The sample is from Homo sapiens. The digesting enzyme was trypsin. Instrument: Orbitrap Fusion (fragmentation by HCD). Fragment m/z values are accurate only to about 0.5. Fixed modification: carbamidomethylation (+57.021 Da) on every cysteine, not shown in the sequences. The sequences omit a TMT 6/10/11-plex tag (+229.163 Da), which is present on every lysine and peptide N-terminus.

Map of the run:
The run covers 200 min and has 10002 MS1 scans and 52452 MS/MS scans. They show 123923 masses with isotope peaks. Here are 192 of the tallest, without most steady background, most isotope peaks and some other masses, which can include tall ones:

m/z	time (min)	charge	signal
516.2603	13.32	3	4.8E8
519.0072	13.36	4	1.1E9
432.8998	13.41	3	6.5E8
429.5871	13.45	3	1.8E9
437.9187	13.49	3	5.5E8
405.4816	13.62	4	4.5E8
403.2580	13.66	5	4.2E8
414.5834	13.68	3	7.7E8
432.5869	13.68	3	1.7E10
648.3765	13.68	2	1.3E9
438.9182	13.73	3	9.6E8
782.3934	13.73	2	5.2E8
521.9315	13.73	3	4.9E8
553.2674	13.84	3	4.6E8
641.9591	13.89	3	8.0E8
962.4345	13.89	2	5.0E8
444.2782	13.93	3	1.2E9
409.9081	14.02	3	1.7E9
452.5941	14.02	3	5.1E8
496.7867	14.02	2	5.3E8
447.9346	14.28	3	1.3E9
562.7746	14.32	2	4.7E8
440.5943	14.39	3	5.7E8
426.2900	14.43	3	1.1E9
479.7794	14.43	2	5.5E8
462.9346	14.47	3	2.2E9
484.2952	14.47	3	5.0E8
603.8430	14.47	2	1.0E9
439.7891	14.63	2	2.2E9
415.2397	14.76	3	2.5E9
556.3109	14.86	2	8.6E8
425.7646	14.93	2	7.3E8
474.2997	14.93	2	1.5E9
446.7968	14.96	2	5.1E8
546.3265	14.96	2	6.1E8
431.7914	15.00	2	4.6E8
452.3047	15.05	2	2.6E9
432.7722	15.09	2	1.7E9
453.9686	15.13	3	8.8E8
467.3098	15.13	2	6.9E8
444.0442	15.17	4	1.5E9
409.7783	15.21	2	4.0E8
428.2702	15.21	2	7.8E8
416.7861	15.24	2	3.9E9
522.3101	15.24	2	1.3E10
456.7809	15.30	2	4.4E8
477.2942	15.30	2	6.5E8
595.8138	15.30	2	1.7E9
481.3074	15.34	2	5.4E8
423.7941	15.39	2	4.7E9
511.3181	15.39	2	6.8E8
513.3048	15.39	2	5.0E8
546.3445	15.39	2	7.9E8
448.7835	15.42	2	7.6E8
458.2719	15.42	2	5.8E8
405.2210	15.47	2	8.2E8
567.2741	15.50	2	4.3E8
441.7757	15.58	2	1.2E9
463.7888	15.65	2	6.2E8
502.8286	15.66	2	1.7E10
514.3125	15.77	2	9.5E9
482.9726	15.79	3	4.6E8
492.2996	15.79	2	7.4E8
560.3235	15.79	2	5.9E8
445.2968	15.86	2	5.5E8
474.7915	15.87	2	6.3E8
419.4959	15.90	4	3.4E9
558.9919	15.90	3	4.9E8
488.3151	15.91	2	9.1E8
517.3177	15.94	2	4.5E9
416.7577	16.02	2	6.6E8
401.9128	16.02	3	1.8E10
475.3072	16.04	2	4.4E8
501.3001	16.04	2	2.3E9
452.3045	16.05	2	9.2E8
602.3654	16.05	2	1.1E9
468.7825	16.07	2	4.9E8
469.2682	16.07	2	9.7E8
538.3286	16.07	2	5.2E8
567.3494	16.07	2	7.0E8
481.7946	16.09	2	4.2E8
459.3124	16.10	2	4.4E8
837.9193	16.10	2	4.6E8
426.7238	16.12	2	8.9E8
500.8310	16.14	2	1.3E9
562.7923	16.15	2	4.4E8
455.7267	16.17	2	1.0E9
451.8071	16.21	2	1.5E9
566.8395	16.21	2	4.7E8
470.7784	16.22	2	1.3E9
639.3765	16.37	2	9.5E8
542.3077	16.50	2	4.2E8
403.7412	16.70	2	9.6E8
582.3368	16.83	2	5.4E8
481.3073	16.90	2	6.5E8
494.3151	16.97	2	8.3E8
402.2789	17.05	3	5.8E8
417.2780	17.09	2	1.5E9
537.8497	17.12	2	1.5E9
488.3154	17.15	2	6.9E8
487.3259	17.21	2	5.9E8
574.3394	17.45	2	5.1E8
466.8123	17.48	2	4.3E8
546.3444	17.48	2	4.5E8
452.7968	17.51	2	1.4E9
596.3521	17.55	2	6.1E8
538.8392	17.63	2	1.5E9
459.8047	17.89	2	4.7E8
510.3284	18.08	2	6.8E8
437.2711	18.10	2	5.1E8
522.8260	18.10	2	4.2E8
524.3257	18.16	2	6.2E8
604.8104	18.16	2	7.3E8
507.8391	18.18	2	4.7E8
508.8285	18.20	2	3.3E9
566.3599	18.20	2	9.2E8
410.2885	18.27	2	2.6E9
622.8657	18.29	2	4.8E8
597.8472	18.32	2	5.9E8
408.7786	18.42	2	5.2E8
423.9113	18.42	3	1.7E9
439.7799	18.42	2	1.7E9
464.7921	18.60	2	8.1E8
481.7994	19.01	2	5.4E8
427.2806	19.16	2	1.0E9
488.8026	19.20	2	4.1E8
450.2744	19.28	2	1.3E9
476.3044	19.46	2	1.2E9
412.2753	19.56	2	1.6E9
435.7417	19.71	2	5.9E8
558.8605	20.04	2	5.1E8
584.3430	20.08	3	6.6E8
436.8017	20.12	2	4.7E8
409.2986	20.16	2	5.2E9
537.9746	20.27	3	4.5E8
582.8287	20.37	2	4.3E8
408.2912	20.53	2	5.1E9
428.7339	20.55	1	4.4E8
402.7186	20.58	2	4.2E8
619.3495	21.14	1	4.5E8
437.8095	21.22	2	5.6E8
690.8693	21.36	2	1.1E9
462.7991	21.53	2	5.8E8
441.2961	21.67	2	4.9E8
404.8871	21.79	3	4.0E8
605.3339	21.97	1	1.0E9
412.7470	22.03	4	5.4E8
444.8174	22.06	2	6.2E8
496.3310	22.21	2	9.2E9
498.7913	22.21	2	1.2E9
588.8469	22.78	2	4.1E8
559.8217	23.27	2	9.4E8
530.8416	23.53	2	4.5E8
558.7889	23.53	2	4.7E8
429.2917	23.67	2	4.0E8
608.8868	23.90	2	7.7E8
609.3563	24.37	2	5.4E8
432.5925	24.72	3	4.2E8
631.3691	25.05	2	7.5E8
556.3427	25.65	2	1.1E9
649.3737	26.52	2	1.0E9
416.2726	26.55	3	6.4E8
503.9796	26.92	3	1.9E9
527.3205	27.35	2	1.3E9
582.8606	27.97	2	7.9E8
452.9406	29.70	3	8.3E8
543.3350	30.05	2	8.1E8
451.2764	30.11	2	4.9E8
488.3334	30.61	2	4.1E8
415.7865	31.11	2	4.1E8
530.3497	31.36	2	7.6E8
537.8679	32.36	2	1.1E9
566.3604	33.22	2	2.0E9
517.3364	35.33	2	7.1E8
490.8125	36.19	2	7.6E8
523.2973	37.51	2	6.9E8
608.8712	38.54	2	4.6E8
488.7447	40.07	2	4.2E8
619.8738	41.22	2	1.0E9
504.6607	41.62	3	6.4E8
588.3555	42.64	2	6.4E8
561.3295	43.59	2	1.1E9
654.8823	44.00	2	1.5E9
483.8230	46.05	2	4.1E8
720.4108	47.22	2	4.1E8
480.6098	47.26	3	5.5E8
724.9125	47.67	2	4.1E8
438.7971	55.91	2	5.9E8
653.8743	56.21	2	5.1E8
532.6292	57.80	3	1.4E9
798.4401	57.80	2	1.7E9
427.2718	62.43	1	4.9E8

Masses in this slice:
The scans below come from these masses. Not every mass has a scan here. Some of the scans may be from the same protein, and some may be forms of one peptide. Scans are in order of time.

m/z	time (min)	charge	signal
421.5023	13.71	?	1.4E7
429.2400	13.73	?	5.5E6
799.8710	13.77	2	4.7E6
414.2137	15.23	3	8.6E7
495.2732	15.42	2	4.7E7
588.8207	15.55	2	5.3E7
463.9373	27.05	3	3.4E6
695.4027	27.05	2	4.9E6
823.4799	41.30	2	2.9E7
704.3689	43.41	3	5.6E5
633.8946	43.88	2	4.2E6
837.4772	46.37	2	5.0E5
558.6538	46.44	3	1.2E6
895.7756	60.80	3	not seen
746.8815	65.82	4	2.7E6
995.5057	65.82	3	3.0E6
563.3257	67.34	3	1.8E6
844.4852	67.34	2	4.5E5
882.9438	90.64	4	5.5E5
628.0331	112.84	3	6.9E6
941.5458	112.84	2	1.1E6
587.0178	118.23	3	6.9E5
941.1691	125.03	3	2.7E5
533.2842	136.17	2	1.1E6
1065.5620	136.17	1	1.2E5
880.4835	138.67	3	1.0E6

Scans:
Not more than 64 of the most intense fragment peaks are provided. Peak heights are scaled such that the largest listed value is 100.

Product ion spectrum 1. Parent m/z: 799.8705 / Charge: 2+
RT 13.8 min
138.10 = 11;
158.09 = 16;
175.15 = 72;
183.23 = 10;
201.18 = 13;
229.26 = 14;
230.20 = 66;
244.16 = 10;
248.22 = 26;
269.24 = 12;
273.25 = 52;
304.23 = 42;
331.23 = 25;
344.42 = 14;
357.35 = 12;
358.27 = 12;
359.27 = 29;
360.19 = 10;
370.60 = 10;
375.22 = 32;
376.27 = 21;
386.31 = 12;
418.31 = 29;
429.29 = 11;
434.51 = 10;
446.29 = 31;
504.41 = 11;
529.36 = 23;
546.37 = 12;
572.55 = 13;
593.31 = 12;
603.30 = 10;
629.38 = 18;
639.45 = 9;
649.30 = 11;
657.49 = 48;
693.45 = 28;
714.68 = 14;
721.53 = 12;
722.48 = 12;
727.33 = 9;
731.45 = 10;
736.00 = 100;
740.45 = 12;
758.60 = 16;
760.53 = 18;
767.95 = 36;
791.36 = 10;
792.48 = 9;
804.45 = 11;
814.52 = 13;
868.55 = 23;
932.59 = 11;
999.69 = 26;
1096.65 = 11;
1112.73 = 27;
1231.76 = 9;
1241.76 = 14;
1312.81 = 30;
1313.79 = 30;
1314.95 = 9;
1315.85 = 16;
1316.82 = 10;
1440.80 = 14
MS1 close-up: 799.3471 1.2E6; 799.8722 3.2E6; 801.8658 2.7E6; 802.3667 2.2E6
Peptide: ESM(ox)QM(ox)QVEAER
ID confidence: confident
From: Stomatin-like protein 2, mitochondrial (STOML2, Q9UJZ1)
Assignments: y1-NH3 at 158.09, y1 at 175.15, y2 at 304.23, a1 at 331.23, y3-NH3 at 358.27, b1 at 359.27, b1 isotope at 360.19, y3 at 375.22, a2 at 418.31, b2 at 446.29, y4 at 504.41, b3 at 593.31, y5 at 603.30, a4 at 693.45, b4 at 721.53, y6 at 731.45, b5 at 868.55

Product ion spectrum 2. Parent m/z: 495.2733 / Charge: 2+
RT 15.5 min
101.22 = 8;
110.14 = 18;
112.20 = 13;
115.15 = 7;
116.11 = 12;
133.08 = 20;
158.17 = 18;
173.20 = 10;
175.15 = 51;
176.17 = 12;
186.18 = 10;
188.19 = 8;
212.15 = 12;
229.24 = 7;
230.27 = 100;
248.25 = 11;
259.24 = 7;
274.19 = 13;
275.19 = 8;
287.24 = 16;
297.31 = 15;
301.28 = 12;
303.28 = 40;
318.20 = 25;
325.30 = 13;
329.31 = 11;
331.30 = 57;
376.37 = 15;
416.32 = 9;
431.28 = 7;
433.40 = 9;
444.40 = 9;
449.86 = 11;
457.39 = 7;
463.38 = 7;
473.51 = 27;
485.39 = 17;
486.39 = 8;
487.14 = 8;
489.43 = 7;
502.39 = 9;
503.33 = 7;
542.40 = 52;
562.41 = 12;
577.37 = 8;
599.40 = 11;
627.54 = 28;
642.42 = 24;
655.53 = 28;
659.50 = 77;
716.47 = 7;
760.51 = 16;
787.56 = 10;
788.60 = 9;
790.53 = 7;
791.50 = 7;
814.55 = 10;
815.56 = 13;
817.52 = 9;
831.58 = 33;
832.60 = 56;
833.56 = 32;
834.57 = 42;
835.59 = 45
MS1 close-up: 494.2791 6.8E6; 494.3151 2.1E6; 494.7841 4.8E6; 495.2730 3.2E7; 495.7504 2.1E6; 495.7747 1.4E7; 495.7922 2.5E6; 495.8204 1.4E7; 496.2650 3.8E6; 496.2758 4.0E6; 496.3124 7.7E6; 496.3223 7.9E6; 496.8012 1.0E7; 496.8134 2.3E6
Peptide: TPGGLCR
ID confidence: confident
From: Inner nuclear membrane protein Man1 (LEMD3, Q9Y2U8)
Assignments: y1-NH3 at 158.17, y1 at 175.15, a1 at 303.28, y2-NH3 at 318.20, b1 at 331.30, y3-NH3 at 431.28, a3 at 457.39, b3 at 485.39, b4 at 542.40, y5 at 562.41, y6-NH3 at 642.42, b5 at 655.53, y6 at 659.50, a6 at 787.56, b6 at 815.56

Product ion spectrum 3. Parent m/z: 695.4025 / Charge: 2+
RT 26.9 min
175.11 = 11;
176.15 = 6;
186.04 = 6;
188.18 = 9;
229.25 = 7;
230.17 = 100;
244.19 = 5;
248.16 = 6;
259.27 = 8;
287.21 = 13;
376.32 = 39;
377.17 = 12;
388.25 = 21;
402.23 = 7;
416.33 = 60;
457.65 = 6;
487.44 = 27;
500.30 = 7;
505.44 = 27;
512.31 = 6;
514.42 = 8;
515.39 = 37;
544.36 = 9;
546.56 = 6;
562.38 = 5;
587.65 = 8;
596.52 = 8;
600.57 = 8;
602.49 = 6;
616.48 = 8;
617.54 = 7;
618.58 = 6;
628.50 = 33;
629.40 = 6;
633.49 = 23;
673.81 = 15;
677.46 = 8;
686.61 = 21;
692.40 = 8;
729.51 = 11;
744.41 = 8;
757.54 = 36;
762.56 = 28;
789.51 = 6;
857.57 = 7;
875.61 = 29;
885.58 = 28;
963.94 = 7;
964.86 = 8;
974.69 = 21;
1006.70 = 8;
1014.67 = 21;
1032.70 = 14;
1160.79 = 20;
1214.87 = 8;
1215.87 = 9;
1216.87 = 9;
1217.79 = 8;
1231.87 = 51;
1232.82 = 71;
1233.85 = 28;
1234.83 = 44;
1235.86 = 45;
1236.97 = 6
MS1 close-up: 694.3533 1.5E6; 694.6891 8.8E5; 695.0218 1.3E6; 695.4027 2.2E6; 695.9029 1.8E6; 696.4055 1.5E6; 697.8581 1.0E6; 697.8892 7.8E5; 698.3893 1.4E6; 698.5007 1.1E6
Peptide: GEVLEQEK
ID confidence: confident
From: Polycomb group RING finger protein 2 (PCGF2, P35227)
Assignments: a1 at 259.27, b1 at 287.21, y1 at 376.32, y1 isotope at 377.17, a2 at 388.25, b2 at 416.33, a3 or y2-H2O at 487.44, y2 at 505.44, b3 at 515.39, a4 at 600.57, y3-NH3 at 616.48, b4 at 628.50, b4 isotope at 629.40, y3 at 633.49, prec-H2O(2+) at 686.61, a5 at 729.51, b5 at 757.54, y4 at 762.56, y5 at 875.61, b6 at 885.58, y6 at 974.69, b7 at 1014.67

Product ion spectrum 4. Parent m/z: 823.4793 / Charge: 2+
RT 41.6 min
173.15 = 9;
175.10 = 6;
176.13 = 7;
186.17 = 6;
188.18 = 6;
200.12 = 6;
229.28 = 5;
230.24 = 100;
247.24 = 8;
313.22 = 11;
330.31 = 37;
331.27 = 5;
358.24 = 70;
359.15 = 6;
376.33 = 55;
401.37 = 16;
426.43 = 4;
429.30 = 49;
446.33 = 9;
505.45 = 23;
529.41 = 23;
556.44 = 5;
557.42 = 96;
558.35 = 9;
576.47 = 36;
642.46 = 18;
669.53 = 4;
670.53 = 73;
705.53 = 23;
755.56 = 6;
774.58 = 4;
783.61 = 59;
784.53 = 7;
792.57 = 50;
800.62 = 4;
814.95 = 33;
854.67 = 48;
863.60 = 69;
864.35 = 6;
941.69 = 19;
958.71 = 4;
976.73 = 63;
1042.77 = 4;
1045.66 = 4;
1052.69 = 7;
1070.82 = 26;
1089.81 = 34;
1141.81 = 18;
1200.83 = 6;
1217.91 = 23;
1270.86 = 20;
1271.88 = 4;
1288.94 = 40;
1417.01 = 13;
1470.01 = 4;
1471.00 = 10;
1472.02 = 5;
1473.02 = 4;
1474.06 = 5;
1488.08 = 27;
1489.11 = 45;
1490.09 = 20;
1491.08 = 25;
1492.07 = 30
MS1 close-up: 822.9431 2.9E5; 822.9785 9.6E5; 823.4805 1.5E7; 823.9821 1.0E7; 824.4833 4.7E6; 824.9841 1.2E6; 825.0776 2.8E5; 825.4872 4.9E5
Peptide: QAQILASEAEK
ID confidence: confident
From: Stomatin-like protein 2, mitochondrial (STOML2, Q9UJZ1)
Assignments: a1 at 330.31, b1 at 358.24, b1 isotope at 359.15, y1 at 376.33, a2 at 401.37, b2 at 429.30, y2 at 505.45, a3 at 529.41, b3 at 557.42, b3 isotope at 558.35, y3 at 576.47, a4 at 642.46, b4 at 670.53, y4 at 705.53, a5 at 755.56, y5-H2O at 774.58, b5 at 783.61, b5 isotope at 784.53, y5 at 792.57, prec-H2O(2+) at 814.95, b6 at 854.67, y6 at 863.60, b7 at 941.69, y7-H2O at 958.71, y7 at 976.73, a8 at 1042.77, b8-H2O at 1052.69, b8 at 1070.82, y8 at 1089.81, b9 at 1141.81, y9-NH3 at 1200.83, y9 at 1217.91, b10 at 1270.86, y10 at 1288.94

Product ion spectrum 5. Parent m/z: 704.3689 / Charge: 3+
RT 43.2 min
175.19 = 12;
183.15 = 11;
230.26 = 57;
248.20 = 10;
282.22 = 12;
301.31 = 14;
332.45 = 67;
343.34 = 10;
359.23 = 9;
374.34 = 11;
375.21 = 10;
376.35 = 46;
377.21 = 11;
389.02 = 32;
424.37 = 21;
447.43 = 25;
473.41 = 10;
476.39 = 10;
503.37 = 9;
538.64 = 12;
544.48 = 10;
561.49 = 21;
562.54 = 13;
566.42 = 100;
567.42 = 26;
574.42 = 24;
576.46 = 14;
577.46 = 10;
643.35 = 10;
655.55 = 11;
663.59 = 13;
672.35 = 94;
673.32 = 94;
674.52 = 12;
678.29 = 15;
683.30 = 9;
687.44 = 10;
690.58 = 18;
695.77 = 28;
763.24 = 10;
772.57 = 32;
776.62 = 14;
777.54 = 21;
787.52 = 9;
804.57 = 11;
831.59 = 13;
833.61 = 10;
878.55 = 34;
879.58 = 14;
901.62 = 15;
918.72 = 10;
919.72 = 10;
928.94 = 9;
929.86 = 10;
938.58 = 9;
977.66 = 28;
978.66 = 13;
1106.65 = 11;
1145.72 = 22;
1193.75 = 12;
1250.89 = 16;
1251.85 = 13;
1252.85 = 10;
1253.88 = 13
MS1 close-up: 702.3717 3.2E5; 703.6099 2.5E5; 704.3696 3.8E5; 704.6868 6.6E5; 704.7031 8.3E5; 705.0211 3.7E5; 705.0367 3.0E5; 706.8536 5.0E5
Peptide: APPAPLAASEVTNSNSAER
ID confidence: confident
From: Inner nuclear membrane protein Man1 (LEMD3, Q9Y2U8)
Assignments: y1 at 175.19, b1 at 301.31, y6(2+) or b5(2+) at 332.45, b9(2+) at 503.37, b4 at 566.42, b4 isotope at 567.42, y5 at 576.46, b5 at 663.59, b6 at 776.62, y7 at 777.54, y8 at 878.55, y8 isotope at 879.58, b8 at 918.72, y9 at 977.66, y9 isotope at 978.66, y10 at 1106.65, y11 at 1193.75

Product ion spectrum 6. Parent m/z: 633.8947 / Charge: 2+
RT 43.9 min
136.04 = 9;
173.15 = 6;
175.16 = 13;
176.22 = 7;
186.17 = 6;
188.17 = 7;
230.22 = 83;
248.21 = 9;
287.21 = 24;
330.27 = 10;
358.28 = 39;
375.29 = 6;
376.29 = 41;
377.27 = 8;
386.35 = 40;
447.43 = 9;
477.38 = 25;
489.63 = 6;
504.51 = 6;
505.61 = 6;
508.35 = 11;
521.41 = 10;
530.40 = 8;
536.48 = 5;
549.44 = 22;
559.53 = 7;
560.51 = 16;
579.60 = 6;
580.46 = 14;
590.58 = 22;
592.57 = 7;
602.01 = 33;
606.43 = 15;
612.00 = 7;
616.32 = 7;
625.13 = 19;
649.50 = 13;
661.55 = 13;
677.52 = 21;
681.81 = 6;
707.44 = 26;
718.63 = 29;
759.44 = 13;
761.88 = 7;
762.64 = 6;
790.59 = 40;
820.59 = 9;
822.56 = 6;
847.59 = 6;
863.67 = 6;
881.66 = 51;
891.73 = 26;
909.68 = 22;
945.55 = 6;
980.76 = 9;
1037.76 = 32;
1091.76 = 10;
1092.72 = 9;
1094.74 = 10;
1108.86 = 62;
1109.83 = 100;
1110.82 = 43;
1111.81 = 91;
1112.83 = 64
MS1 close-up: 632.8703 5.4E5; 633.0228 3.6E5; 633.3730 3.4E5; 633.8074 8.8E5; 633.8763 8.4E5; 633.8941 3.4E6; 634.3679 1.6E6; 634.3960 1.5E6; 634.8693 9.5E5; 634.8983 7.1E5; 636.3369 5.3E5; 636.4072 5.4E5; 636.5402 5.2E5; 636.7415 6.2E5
Peptide: GVYGALTK
ID confidence: confident
From: Stomatin-like protein 2, mitochondrial (STOML2, Q9UJZ1)
Assignments: imm Y at 136.04, b1 at 287.21, a2 at 358.28, y1 at 376.29, y1 isotope at 377.27, b2 at 386.35, y2 at 477.38, a3 at 521.41, b3 at 549.44, y3 at 590.58, b4 at 606.43, prec-H2O(2+) at 625.13, a5 at 649.50, y4 at 661.55, b5 at 677.52, y5 at 718.63, b6 at 790.59, y6 at 881.66, b7 at 891.73, y7 at 980.76

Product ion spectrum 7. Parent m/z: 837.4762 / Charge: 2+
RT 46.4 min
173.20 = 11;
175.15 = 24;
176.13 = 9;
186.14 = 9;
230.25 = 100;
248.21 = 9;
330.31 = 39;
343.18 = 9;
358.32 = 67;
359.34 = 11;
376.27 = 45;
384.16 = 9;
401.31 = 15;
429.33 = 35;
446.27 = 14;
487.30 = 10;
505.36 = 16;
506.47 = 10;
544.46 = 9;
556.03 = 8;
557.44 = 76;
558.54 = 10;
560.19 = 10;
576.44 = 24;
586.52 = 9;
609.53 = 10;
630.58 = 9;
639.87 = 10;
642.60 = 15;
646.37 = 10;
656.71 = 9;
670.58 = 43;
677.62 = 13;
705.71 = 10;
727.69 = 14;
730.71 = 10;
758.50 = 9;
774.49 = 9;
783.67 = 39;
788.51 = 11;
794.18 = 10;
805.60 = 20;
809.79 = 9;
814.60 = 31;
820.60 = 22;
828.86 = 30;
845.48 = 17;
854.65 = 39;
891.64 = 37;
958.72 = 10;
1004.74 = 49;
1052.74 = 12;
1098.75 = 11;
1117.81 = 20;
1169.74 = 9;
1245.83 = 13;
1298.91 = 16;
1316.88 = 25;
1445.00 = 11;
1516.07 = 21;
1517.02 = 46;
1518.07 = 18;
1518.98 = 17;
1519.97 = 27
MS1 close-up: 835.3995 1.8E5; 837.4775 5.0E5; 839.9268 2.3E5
Compared with scan 4, the neutral mass is about 27.99 Da heavier. The peaks in common include scan 4's b2, b3, b4, b5, b6, y1, y2 and y3. Shifted by that mass: scan 4's b8 to 1098.75, b9 to 1169.74, b10 to 1298.91, y5 to 820.60, y6 to 891.64.
Peptide: QAQILAS(fo)EAEK
ID confidence: fairly confident
From: Stomatin-like protein 2, mitochondrial (STOML2, Q9UJZ1)
Assignments: a1 at 330.31, b1 at 358.32, y1 at 376.27, b2 at 429.33, y2 at 505.36, b3 at 557.44, b3 isotope at 558.54, y3 at 576.44, a4 at 642.60, b4 at 670.58, b5 at 783.67, y5 at 820.60, prec-H2O(2+) at 828.86, b6 at 854.65, y6 at 891.64, y7 at 1004.74, b8 at 1098.75, y8 at 1117.81, b9 at 1169.74, y9 at 1245.83, b10 at 1298.91, y10 at 1316.88

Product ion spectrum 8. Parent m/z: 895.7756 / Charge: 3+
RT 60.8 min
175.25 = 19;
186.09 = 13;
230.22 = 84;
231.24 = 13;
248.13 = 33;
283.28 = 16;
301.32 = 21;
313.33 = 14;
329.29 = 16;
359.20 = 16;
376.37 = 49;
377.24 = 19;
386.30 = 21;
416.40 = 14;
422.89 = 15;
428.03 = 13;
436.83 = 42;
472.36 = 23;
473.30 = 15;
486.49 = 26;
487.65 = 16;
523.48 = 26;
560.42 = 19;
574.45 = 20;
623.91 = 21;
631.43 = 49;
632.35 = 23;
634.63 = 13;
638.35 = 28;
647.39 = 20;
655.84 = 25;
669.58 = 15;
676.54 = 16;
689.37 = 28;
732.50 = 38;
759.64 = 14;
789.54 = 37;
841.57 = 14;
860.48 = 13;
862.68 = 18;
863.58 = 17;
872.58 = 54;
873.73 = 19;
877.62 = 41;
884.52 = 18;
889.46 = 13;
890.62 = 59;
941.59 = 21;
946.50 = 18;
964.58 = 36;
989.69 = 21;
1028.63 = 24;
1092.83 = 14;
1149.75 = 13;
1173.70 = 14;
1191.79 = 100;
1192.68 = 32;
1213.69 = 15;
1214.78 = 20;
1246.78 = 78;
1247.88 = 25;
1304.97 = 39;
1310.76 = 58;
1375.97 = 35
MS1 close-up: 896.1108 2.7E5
Peptide: VSGSATGTVSDLAPGQSGMDDM(ox)K
ID confidence: confident
From: Pre-mRNA-splicing factor SYF1 (XAB2, Q9HCS7)
Assignments: a1 at 301.32, b1 at 329.29, y1 at 376.37, b2 at 416.40, y2 at 523.48, b4 at 560.42, b5 at 631.43, b5 isotope at 632.35, y3 at 638.35, b6 at 732.50, b7 at 789.54, b8-H2O at 872.58, b8-H2O isotope at 873.73, y5 at 884.52, b8 at 890.62, y6 at 941.59, b9 at 989.69, y7 at 1028.63, b11-H2O at 1173.70, b11 at 1191.79, b11 isotope at 1192.68, y9 at 1213.69, b12 at 1304.97, y10 at 1310.76, b13 at 1375.97

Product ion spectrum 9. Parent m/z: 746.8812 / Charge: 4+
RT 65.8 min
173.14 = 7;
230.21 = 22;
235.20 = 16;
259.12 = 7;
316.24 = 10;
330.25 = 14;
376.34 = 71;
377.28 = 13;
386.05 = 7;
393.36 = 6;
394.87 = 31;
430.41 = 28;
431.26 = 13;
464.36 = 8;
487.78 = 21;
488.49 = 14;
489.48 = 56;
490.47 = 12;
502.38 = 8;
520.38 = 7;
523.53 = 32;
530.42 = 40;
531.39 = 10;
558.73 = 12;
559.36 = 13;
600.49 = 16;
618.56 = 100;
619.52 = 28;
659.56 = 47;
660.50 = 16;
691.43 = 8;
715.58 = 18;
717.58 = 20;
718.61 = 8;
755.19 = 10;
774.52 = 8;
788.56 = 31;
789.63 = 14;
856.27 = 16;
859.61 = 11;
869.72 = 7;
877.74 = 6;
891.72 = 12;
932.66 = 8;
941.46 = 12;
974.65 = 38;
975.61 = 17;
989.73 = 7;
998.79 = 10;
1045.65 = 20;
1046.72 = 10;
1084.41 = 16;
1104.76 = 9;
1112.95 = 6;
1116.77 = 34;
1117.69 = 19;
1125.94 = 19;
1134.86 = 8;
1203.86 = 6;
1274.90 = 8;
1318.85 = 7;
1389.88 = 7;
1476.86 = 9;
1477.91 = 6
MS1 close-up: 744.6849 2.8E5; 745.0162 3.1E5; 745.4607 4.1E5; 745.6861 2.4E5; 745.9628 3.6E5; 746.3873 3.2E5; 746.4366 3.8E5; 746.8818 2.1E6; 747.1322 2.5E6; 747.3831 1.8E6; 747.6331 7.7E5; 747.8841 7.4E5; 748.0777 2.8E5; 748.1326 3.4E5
Peptide: SNVEEADAAMAASPHAVDGNTVELK
ID confidence: confident
From: Heterogeneous nuclear ribonucleoprotein A0 (HNRNPA0, Q13151)
Assignments: y1 at 376.34, y1 isotope at 377.28, b5(2+) at 394.87, b6(2+) at 430.41, y2 at 489.48, y2 isotope at 490.47, a3 at 502.38, b8(2+) at 523.53, b3 at 530.42, b3 isotope at 531.39, y3-H2O at 600.49, y3 at 618.56, y3 isotope at 619.52, b4 at 659.56, b4 isotope at 660.50, y4 at 717.58, y4 isotope at 718.61, y12(2+) at 755.19, b5 at 788.56, b5 isotope at 789.63, b15(2+) at 856.27, b6 at 859.61, y15(2+) at 869.72, b16(2+) at 891.72, y6 at 932.66, b7 at 974.65, b7 isotope at 975.61, y7 at 989.73, b18(2+) at 998.79, b8 at 1045.65, b8 isotope at 1046.72, b20(2+) at 1084.41, y8 at 1104.76, b9 at 1116.77, b9 isotope at 1117.69, b21(2+) at 1134.86, y9 at 1203.86, y10 at 1274.90, b11 at 1318.85, b12 at 1389.88, b13 at 1476.86, b13 isotope at 1477.91

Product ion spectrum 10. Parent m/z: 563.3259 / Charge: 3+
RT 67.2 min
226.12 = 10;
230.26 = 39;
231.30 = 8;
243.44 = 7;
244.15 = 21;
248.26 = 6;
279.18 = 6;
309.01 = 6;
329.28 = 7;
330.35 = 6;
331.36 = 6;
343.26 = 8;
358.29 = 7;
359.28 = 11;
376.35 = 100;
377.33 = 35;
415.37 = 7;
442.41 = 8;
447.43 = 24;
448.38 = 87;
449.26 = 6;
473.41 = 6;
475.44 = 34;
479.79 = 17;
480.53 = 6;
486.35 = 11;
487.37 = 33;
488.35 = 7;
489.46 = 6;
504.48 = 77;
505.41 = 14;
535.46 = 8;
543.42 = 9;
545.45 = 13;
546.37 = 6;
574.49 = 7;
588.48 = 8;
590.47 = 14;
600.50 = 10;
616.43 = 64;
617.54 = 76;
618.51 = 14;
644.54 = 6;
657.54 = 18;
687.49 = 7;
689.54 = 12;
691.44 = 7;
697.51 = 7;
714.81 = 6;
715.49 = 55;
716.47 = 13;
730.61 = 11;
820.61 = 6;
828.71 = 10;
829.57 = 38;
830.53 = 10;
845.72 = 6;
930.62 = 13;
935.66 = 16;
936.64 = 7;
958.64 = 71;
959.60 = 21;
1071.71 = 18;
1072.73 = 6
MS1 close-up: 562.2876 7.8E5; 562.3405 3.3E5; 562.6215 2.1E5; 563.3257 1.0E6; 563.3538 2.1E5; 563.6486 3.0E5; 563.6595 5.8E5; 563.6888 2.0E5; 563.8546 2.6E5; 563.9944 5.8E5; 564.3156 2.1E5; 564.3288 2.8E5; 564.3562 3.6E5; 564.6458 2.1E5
Peptide: EQEVNELLQK
ID confidence: confident
From: Ankycorbin (RAI14, Q9P0K7)
Assignments: a1 at 331.36, b1 at 359.28, y1 at 376.35, y1 isotope at 377.33, b5(2+) at 415.37, b6(2+) at 479.79, y2-H2O at 486.35, b2 or y6(2+) at 487.37, y2 at 504.48, y2 isotope at 505.41, a3 at 588.48, y3-NH3 at 600.50, b3 at 616.43, y3 at 617.54, y3 isotope at 618.51, a4 at 687.49, b4-H2O at 697.51, b4 at 715.49, b4 isotope at 716.47, y4 at 730.61, b5 at 829.57, b5 isotope at 830.53, b6 at 958.64, b6 isotope at 959.60, b7 at 1071.71

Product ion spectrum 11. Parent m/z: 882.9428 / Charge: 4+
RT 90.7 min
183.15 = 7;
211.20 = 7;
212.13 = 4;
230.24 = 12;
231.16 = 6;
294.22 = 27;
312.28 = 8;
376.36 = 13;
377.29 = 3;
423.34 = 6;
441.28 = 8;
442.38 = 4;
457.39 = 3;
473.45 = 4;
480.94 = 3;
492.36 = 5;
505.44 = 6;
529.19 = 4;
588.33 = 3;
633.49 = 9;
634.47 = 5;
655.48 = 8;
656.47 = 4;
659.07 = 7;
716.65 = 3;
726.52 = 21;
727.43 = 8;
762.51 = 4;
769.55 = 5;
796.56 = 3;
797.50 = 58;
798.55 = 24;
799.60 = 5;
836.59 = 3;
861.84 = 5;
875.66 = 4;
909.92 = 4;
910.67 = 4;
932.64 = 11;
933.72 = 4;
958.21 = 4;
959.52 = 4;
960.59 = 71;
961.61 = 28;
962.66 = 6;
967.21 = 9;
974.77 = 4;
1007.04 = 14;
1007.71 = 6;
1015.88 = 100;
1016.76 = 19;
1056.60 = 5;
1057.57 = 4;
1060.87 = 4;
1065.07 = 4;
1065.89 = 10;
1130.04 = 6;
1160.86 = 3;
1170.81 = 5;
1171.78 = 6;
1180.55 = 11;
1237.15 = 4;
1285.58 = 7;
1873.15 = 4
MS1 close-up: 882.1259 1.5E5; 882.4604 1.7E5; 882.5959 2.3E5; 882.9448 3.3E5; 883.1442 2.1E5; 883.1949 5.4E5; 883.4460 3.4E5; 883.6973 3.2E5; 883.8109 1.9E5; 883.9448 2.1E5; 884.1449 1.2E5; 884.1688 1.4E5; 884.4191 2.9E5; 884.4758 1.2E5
Against scan 3, this peptide measures about 2138.95 Da heavier. The peaks in common include scan 3's y1, y2, y3, y4 and y6.
Peptide: DFYAAYPLTEVPNGSNEDRGEVLEQEK
ID confidence: confident
From: Polycomb group RING finger protein 2 (PCGF2, P35227)
Assignments: y1 at 376.36, y1 isotope at 377.29, b2 at 492.36, y2 at 505.44, y3 at 633.49, y3 isotope at 634.47, b3 at 655.48, b3 isotope at 656.47, y9(2+) at 659.07, y10(2+) at 716.65, b4 at 726.52, b4 isotope at 727.43, y4 at 762.51, a5 at 769.55, b5 at 797.50, b5 isotope at 798.55, y14(2+) at 909.92, a6 at 932.64, b6 at 960.59, b6 isotope at 961.61, y15(2+) at 967.21, y6 at 974.77, y16(2+) at 1015.88, y17(2+) at 1065.07, y8 at 1160.86, b8 at 1170.81, y19(2+) at 1180.55

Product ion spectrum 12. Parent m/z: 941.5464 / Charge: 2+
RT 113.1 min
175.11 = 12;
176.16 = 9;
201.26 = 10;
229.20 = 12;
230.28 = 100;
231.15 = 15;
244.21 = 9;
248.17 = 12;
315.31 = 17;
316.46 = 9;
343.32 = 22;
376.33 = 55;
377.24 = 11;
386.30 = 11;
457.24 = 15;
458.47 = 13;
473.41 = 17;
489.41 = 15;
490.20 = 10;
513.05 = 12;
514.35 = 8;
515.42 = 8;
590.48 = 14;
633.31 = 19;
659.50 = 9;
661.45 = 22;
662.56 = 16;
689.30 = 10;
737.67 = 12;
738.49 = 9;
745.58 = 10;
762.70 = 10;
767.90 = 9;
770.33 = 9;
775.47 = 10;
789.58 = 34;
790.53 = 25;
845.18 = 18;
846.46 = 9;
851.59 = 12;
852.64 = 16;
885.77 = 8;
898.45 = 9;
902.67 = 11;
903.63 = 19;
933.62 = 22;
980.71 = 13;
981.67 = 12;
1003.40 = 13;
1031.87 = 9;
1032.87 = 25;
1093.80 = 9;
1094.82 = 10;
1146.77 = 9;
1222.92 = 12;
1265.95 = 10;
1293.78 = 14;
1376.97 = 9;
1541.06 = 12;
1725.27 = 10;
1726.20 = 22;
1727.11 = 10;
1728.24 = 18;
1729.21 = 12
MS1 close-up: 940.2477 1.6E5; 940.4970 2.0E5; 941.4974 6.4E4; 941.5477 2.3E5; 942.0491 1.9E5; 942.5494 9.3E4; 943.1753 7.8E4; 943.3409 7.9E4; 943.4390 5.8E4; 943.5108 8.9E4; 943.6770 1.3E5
Peptide: LNGFQLENFTLK
ID confidence: confident
From: Insulin-like growth factor 2 mRNA-binding protein 3 (IGF2BP3, O00425)
Assignments: a1 at 315.31, b1 at 343.32, y1 at 376.33, y1 isotope at 377.24, b2 at 457.24, y2 at 489.41, b3 at 514.35, y3 at 590.48, b4 at 661.45, y4 at 737.67, b5 at 789.58, y5 at 851.59, b6 at 902.67, y6 at 980.71, y7 at 1093.80

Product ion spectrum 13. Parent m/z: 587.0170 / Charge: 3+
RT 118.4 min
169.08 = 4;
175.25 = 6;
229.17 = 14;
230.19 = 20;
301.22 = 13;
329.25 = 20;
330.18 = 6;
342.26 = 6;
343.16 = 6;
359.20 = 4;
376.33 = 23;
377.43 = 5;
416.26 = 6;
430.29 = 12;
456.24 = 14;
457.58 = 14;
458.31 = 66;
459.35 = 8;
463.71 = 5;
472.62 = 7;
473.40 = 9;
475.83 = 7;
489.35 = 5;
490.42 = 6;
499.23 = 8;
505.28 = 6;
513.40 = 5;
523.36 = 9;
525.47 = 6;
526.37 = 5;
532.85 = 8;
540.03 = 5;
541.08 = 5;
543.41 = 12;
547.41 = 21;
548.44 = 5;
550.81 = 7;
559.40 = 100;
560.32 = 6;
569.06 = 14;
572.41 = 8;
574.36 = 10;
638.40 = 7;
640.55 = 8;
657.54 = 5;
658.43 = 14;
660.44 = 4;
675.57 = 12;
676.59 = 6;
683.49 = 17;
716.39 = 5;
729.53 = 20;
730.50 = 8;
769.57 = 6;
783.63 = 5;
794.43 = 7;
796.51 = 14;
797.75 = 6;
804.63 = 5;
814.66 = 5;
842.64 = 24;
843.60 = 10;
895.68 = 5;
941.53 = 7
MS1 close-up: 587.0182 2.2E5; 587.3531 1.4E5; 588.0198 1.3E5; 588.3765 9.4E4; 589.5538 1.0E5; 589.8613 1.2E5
Peptide: DLLSALLEQGNK
ID confidence: confident
From: C2 domain-containing protein 3 (C2CD3, Q4AC94)
Assignments: y1 at 376.33, y1 isotope at 377.43, a2 at 430.29, b2 at 458.31, y2-NH3 at 473.40, y2 at 490.42, y3 at 547.41, y3 isotope at 548.44, b4-H2O at 640.55, b4 at 658.43, y4 at 675.57, y4 isotope at 676.59, b11-H2O(2+) at 683.49, b5 at 729.53, b5 isotope at 730.50, y5 at 804.63, b6 at 842.64, b6 isotope at 843.60

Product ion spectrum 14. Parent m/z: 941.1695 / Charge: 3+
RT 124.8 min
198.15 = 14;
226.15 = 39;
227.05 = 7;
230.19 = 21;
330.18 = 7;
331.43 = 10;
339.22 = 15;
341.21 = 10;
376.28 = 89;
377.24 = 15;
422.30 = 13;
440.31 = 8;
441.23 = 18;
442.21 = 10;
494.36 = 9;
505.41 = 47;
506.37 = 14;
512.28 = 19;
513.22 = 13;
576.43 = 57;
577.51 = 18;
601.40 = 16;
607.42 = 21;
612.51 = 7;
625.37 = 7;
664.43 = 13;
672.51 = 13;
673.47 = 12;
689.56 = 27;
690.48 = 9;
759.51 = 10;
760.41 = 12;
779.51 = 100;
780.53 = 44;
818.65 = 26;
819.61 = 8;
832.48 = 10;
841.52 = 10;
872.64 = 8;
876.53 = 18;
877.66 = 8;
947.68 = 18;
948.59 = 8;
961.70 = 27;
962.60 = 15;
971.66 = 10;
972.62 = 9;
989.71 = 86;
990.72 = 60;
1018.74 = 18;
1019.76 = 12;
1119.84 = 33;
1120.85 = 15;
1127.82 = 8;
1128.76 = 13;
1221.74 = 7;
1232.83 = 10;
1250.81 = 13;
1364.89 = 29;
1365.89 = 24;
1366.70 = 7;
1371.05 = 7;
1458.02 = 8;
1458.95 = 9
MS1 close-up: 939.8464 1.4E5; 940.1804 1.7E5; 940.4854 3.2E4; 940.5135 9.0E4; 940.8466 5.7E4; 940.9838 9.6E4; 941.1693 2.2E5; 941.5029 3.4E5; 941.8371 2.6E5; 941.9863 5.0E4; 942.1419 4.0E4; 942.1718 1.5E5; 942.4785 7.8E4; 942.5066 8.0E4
Peptide: TYLGDPIPYDPQITAEELAEK
ID confidence: confident
From: DGAT1/2-independent enzyme synthesizing storage lipids (TMEM68, Q96MH6)
Assignments: b1 at 331.43, y1 at 376.28, y1 isotope at 377.24, b2 at 494.36, y2 at 505.41, y2 isotope at 506.37, y3 at 576.43, y3 isotope at 577.51, b3 at 607.42, b9(2+) at 625.37, b4 at 664.43, y4 at 689.56, y4 isotope at 690.48, b5 at 779.51, b5 isotope at 780.53, y5 at 818.65, y5 isotope at 819.61, b6 at 876.53, b6 isotope at 877.66, y6 at 947.68, y6 isotope at 948.59, a7 at 961.70, b7-H2O at 971.66, b7 at 989.71, b7 isotope at 990.72, y7 at 1018.74, y7 isotope at 1019.76, y8 at 1119.84, y8 isotope at 1120.85, a9 at 1221.74, y9 at 1232.83, b10 at 1364.89, b10 isotope at 1365.89, y11 at 1458.02, y11 isotope at 1458.95

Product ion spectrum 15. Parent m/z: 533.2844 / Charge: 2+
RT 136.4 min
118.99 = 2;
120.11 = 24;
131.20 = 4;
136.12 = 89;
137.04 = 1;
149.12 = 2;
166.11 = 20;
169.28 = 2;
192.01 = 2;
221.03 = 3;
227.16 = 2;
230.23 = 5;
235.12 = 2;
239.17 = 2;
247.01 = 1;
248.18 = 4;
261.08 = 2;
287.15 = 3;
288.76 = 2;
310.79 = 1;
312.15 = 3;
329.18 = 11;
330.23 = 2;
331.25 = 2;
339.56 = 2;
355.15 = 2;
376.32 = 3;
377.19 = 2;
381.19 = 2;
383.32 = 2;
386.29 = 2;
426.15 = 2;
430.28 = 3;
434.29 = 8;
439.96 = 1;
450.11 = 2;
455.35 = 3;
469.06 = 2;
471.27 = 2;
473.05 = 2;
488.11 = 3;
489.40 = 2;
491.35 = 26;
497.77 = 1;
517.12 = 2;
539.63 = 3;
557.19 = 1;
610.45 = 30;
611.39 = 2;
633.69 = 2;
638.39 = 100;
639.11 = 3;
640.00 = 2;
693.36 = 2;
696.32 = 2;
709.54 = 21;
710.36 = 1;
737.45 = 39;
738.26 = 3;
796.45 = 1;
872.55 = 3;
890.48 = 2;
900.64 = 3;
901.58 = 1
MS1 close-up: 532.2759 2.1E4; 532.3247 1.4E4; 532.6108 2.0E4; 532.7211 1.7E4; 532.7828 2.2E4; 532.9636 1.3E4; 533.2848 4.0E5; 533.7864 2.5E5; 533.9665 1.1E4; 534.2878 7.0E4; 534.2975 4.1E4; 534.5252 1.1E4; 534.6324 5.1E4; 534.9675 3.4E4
Peptide: GFGFVYF
ID confidence: confident
From: Heterogeneous nuclear ribonucleoprotein A0 (HNRNPA0, Q13151)
Assignments: imm F at 120.11, imm Y at 136.12, y1-NH3 at 149.12, y1 at 166.11, b1 at 287.15, y2-NH3 at 312.15, y2 at 329.18, b2 at 434.29, b3 at 491.35, b4 at 638.39, a5 at 709.54, b5 at 737.45, b5 isotope at 738.26, a6 at 872.55, b6 at 900.64, b6 isotope at 901.58

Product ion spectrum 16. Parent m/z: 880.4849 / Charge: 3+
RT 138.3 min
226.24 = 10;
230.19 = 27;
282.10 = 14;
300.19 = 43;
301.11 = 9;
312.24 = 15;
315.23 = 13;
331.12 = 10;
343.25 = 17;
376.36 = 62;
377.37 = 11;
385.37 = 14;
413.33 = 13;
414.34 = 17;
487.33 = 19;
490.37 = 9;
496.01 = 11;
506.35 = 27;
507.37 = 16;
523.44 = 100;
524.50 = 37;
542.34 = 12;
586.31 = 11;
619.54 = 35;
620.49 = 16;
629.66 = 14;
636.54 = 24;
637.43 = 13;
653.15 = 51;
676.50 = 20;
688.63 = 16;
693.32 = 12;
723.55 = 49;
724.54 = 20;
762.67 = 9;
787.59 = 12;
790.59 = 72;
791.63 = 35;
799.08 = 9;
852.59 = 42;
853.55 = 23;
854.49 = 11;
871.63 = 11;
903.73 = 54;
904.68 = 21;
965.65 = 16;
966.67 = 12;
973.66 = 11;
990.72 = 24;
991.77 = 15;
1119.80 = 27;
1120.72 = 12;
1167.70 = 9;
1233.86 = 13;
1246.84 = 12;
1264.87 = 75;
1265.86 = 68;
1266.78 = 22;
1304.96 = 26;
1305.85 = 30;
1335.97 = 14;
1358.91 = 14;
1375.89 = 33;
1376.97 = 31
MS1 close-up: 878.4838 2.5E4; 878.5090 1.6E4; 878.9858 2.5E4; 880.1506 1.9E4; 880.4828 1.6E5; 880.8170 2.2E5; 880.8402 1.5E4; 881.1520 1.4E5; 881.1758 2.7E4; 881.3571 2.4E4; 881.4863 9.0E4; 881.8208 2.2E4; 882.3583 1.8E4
Peptide: LYIGNLSENAAPSDLESIFK
ID confidence: confident
From: Insulin-like growth factor 2 mRNA-binding protein 3 (IGF2BP3, O00425)
Assignments: b1 at 343.25, y1 at 376.36, y1 isotope at 377.37, b2 at 506.35, y2 at 523.44, y2 isotope at 524.50, b3 at 619.54, b3 isotope at 620.49, y3 at 636.54, b10(2+) at 653.15, b4 at 676.50, b11(2+) at 688.63, y4 at 723.55, y4 isotope at 724.54, b5 at 790.59, b5 isotope at 791.63, y5 at 852.59, y5 isotope at 853.55, b6 at 903.73, b6 isotope at 904.68, y6 at 965.65, y6 isotope at 966.67, b7-NH3 or y16-H2O(2+) at 973.66, b7 at 990.72, b7 isotope at 991.77, b8 at 1119.80, b8 isotope at 1120.72, y8 at 1167.70, b9 at 1233.86, y9-H2O at 1246.84, y9 at 1264.87, y9 isotope at 1265.86, b10 at 1304.96, y10 at 1335.97, b11 at 1375.89, b11 isotope at 1376.97

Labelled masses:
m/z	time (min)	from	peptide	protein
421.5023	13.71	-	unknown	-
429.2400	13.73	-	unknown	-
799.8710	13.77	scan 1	ESM(ox)QM(ox)QVEAER	STOML2
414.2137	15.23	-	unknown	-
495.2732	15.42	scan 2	TPGGLCR	LEMD3
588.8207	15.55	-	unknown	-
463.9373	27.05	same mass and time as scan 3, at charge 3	GEVLEQEK	PCGF2
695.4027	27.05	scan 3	GEVLEQEK	PCGF2
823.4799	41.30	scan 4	QAQILASEAEK	STOML2
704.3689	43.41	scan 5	APPAPLAASEVTNSNSAER	LEMD3
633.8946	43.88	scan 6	GVYGALTK	STOML2
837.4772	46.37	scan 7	QAQILAS(fo)EAEK	STOML2
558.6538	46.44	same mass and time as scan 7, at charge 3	QAQILAS(fo)EAEK	STOML2
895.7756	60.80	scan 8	VSGSATGTVSDLAPGQSGMDDM(ox)K	XAB2
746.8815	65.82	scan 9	SNVEEADAAMAASPHAVDGNTVELK	HNRNPA0
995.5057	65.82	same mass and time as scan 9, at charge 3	SNVEEADAAMAASPHAVDGNTVELK	HNRNPA0
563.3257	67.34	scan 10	EQEVNELLQK	RAI14
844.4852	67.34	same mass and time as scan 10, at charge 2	EQEVNELLQK	RAI14
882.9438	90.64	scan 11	DFYAAYPLTEVPNGSNEDRGEVLEQEK	PCGF2
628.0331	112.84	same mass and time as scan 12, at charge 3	LNGFQLENFTLK	IGF2BP3
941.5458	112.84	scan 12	LNGFQLENFTLK	IGF2BP3
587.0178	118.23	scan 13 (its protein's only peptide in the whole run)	DLLSALLEQGNK	C2CD3 (rests on one peptide)
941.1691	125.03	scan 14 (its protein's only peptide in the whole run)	TYLGDPIPYDPQITAEELAEK	TMEM68 (rests on one peptide)
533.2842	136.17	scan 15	GFGFVYF	HNRNPA0
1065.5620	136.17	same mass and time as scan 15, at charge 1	GFGFVYF	HNRNPA0
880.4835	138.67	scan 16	LYIGNLSENAAPSDLESIFK	IGF2BP3

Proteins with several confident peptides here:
- Scans 1, 4, 6 and 7: 3 peptides of Stomatin-like protein 2, mitochondrial (STOML2, Q9UJZ1). These scans cover residues 188-198, 223-233 and 314-321 of its 356 residues.
- Scans 2 and 5: 2 peptides of Inner nuclear membrane protein Man1 (LEMD3, Q9Y2U8). These scans cover residues 103-109 and 172-190 of its 911 residues.
- Scans 3 and 11: 2 peptides of Polycomb group RING finger protein 2 (PCGF2, P35227). These scans cover residues 96-122 of its 344 residues.
- Scans 9 and 15: 2 peptides of Heterogeneous nuclear ribonucleoprotein A0 (HNRNPA0, Q13151). These scans cover residues 56-80 and 140-146 of its 305 residues.
- Scans 12 and 16: 2 peptides of Insulin-like growth factor 2 mRNA-binding protein 3 (IGF2BP3, O00425). These scans cover residues 4-23 and 139-150 of its 579 residues.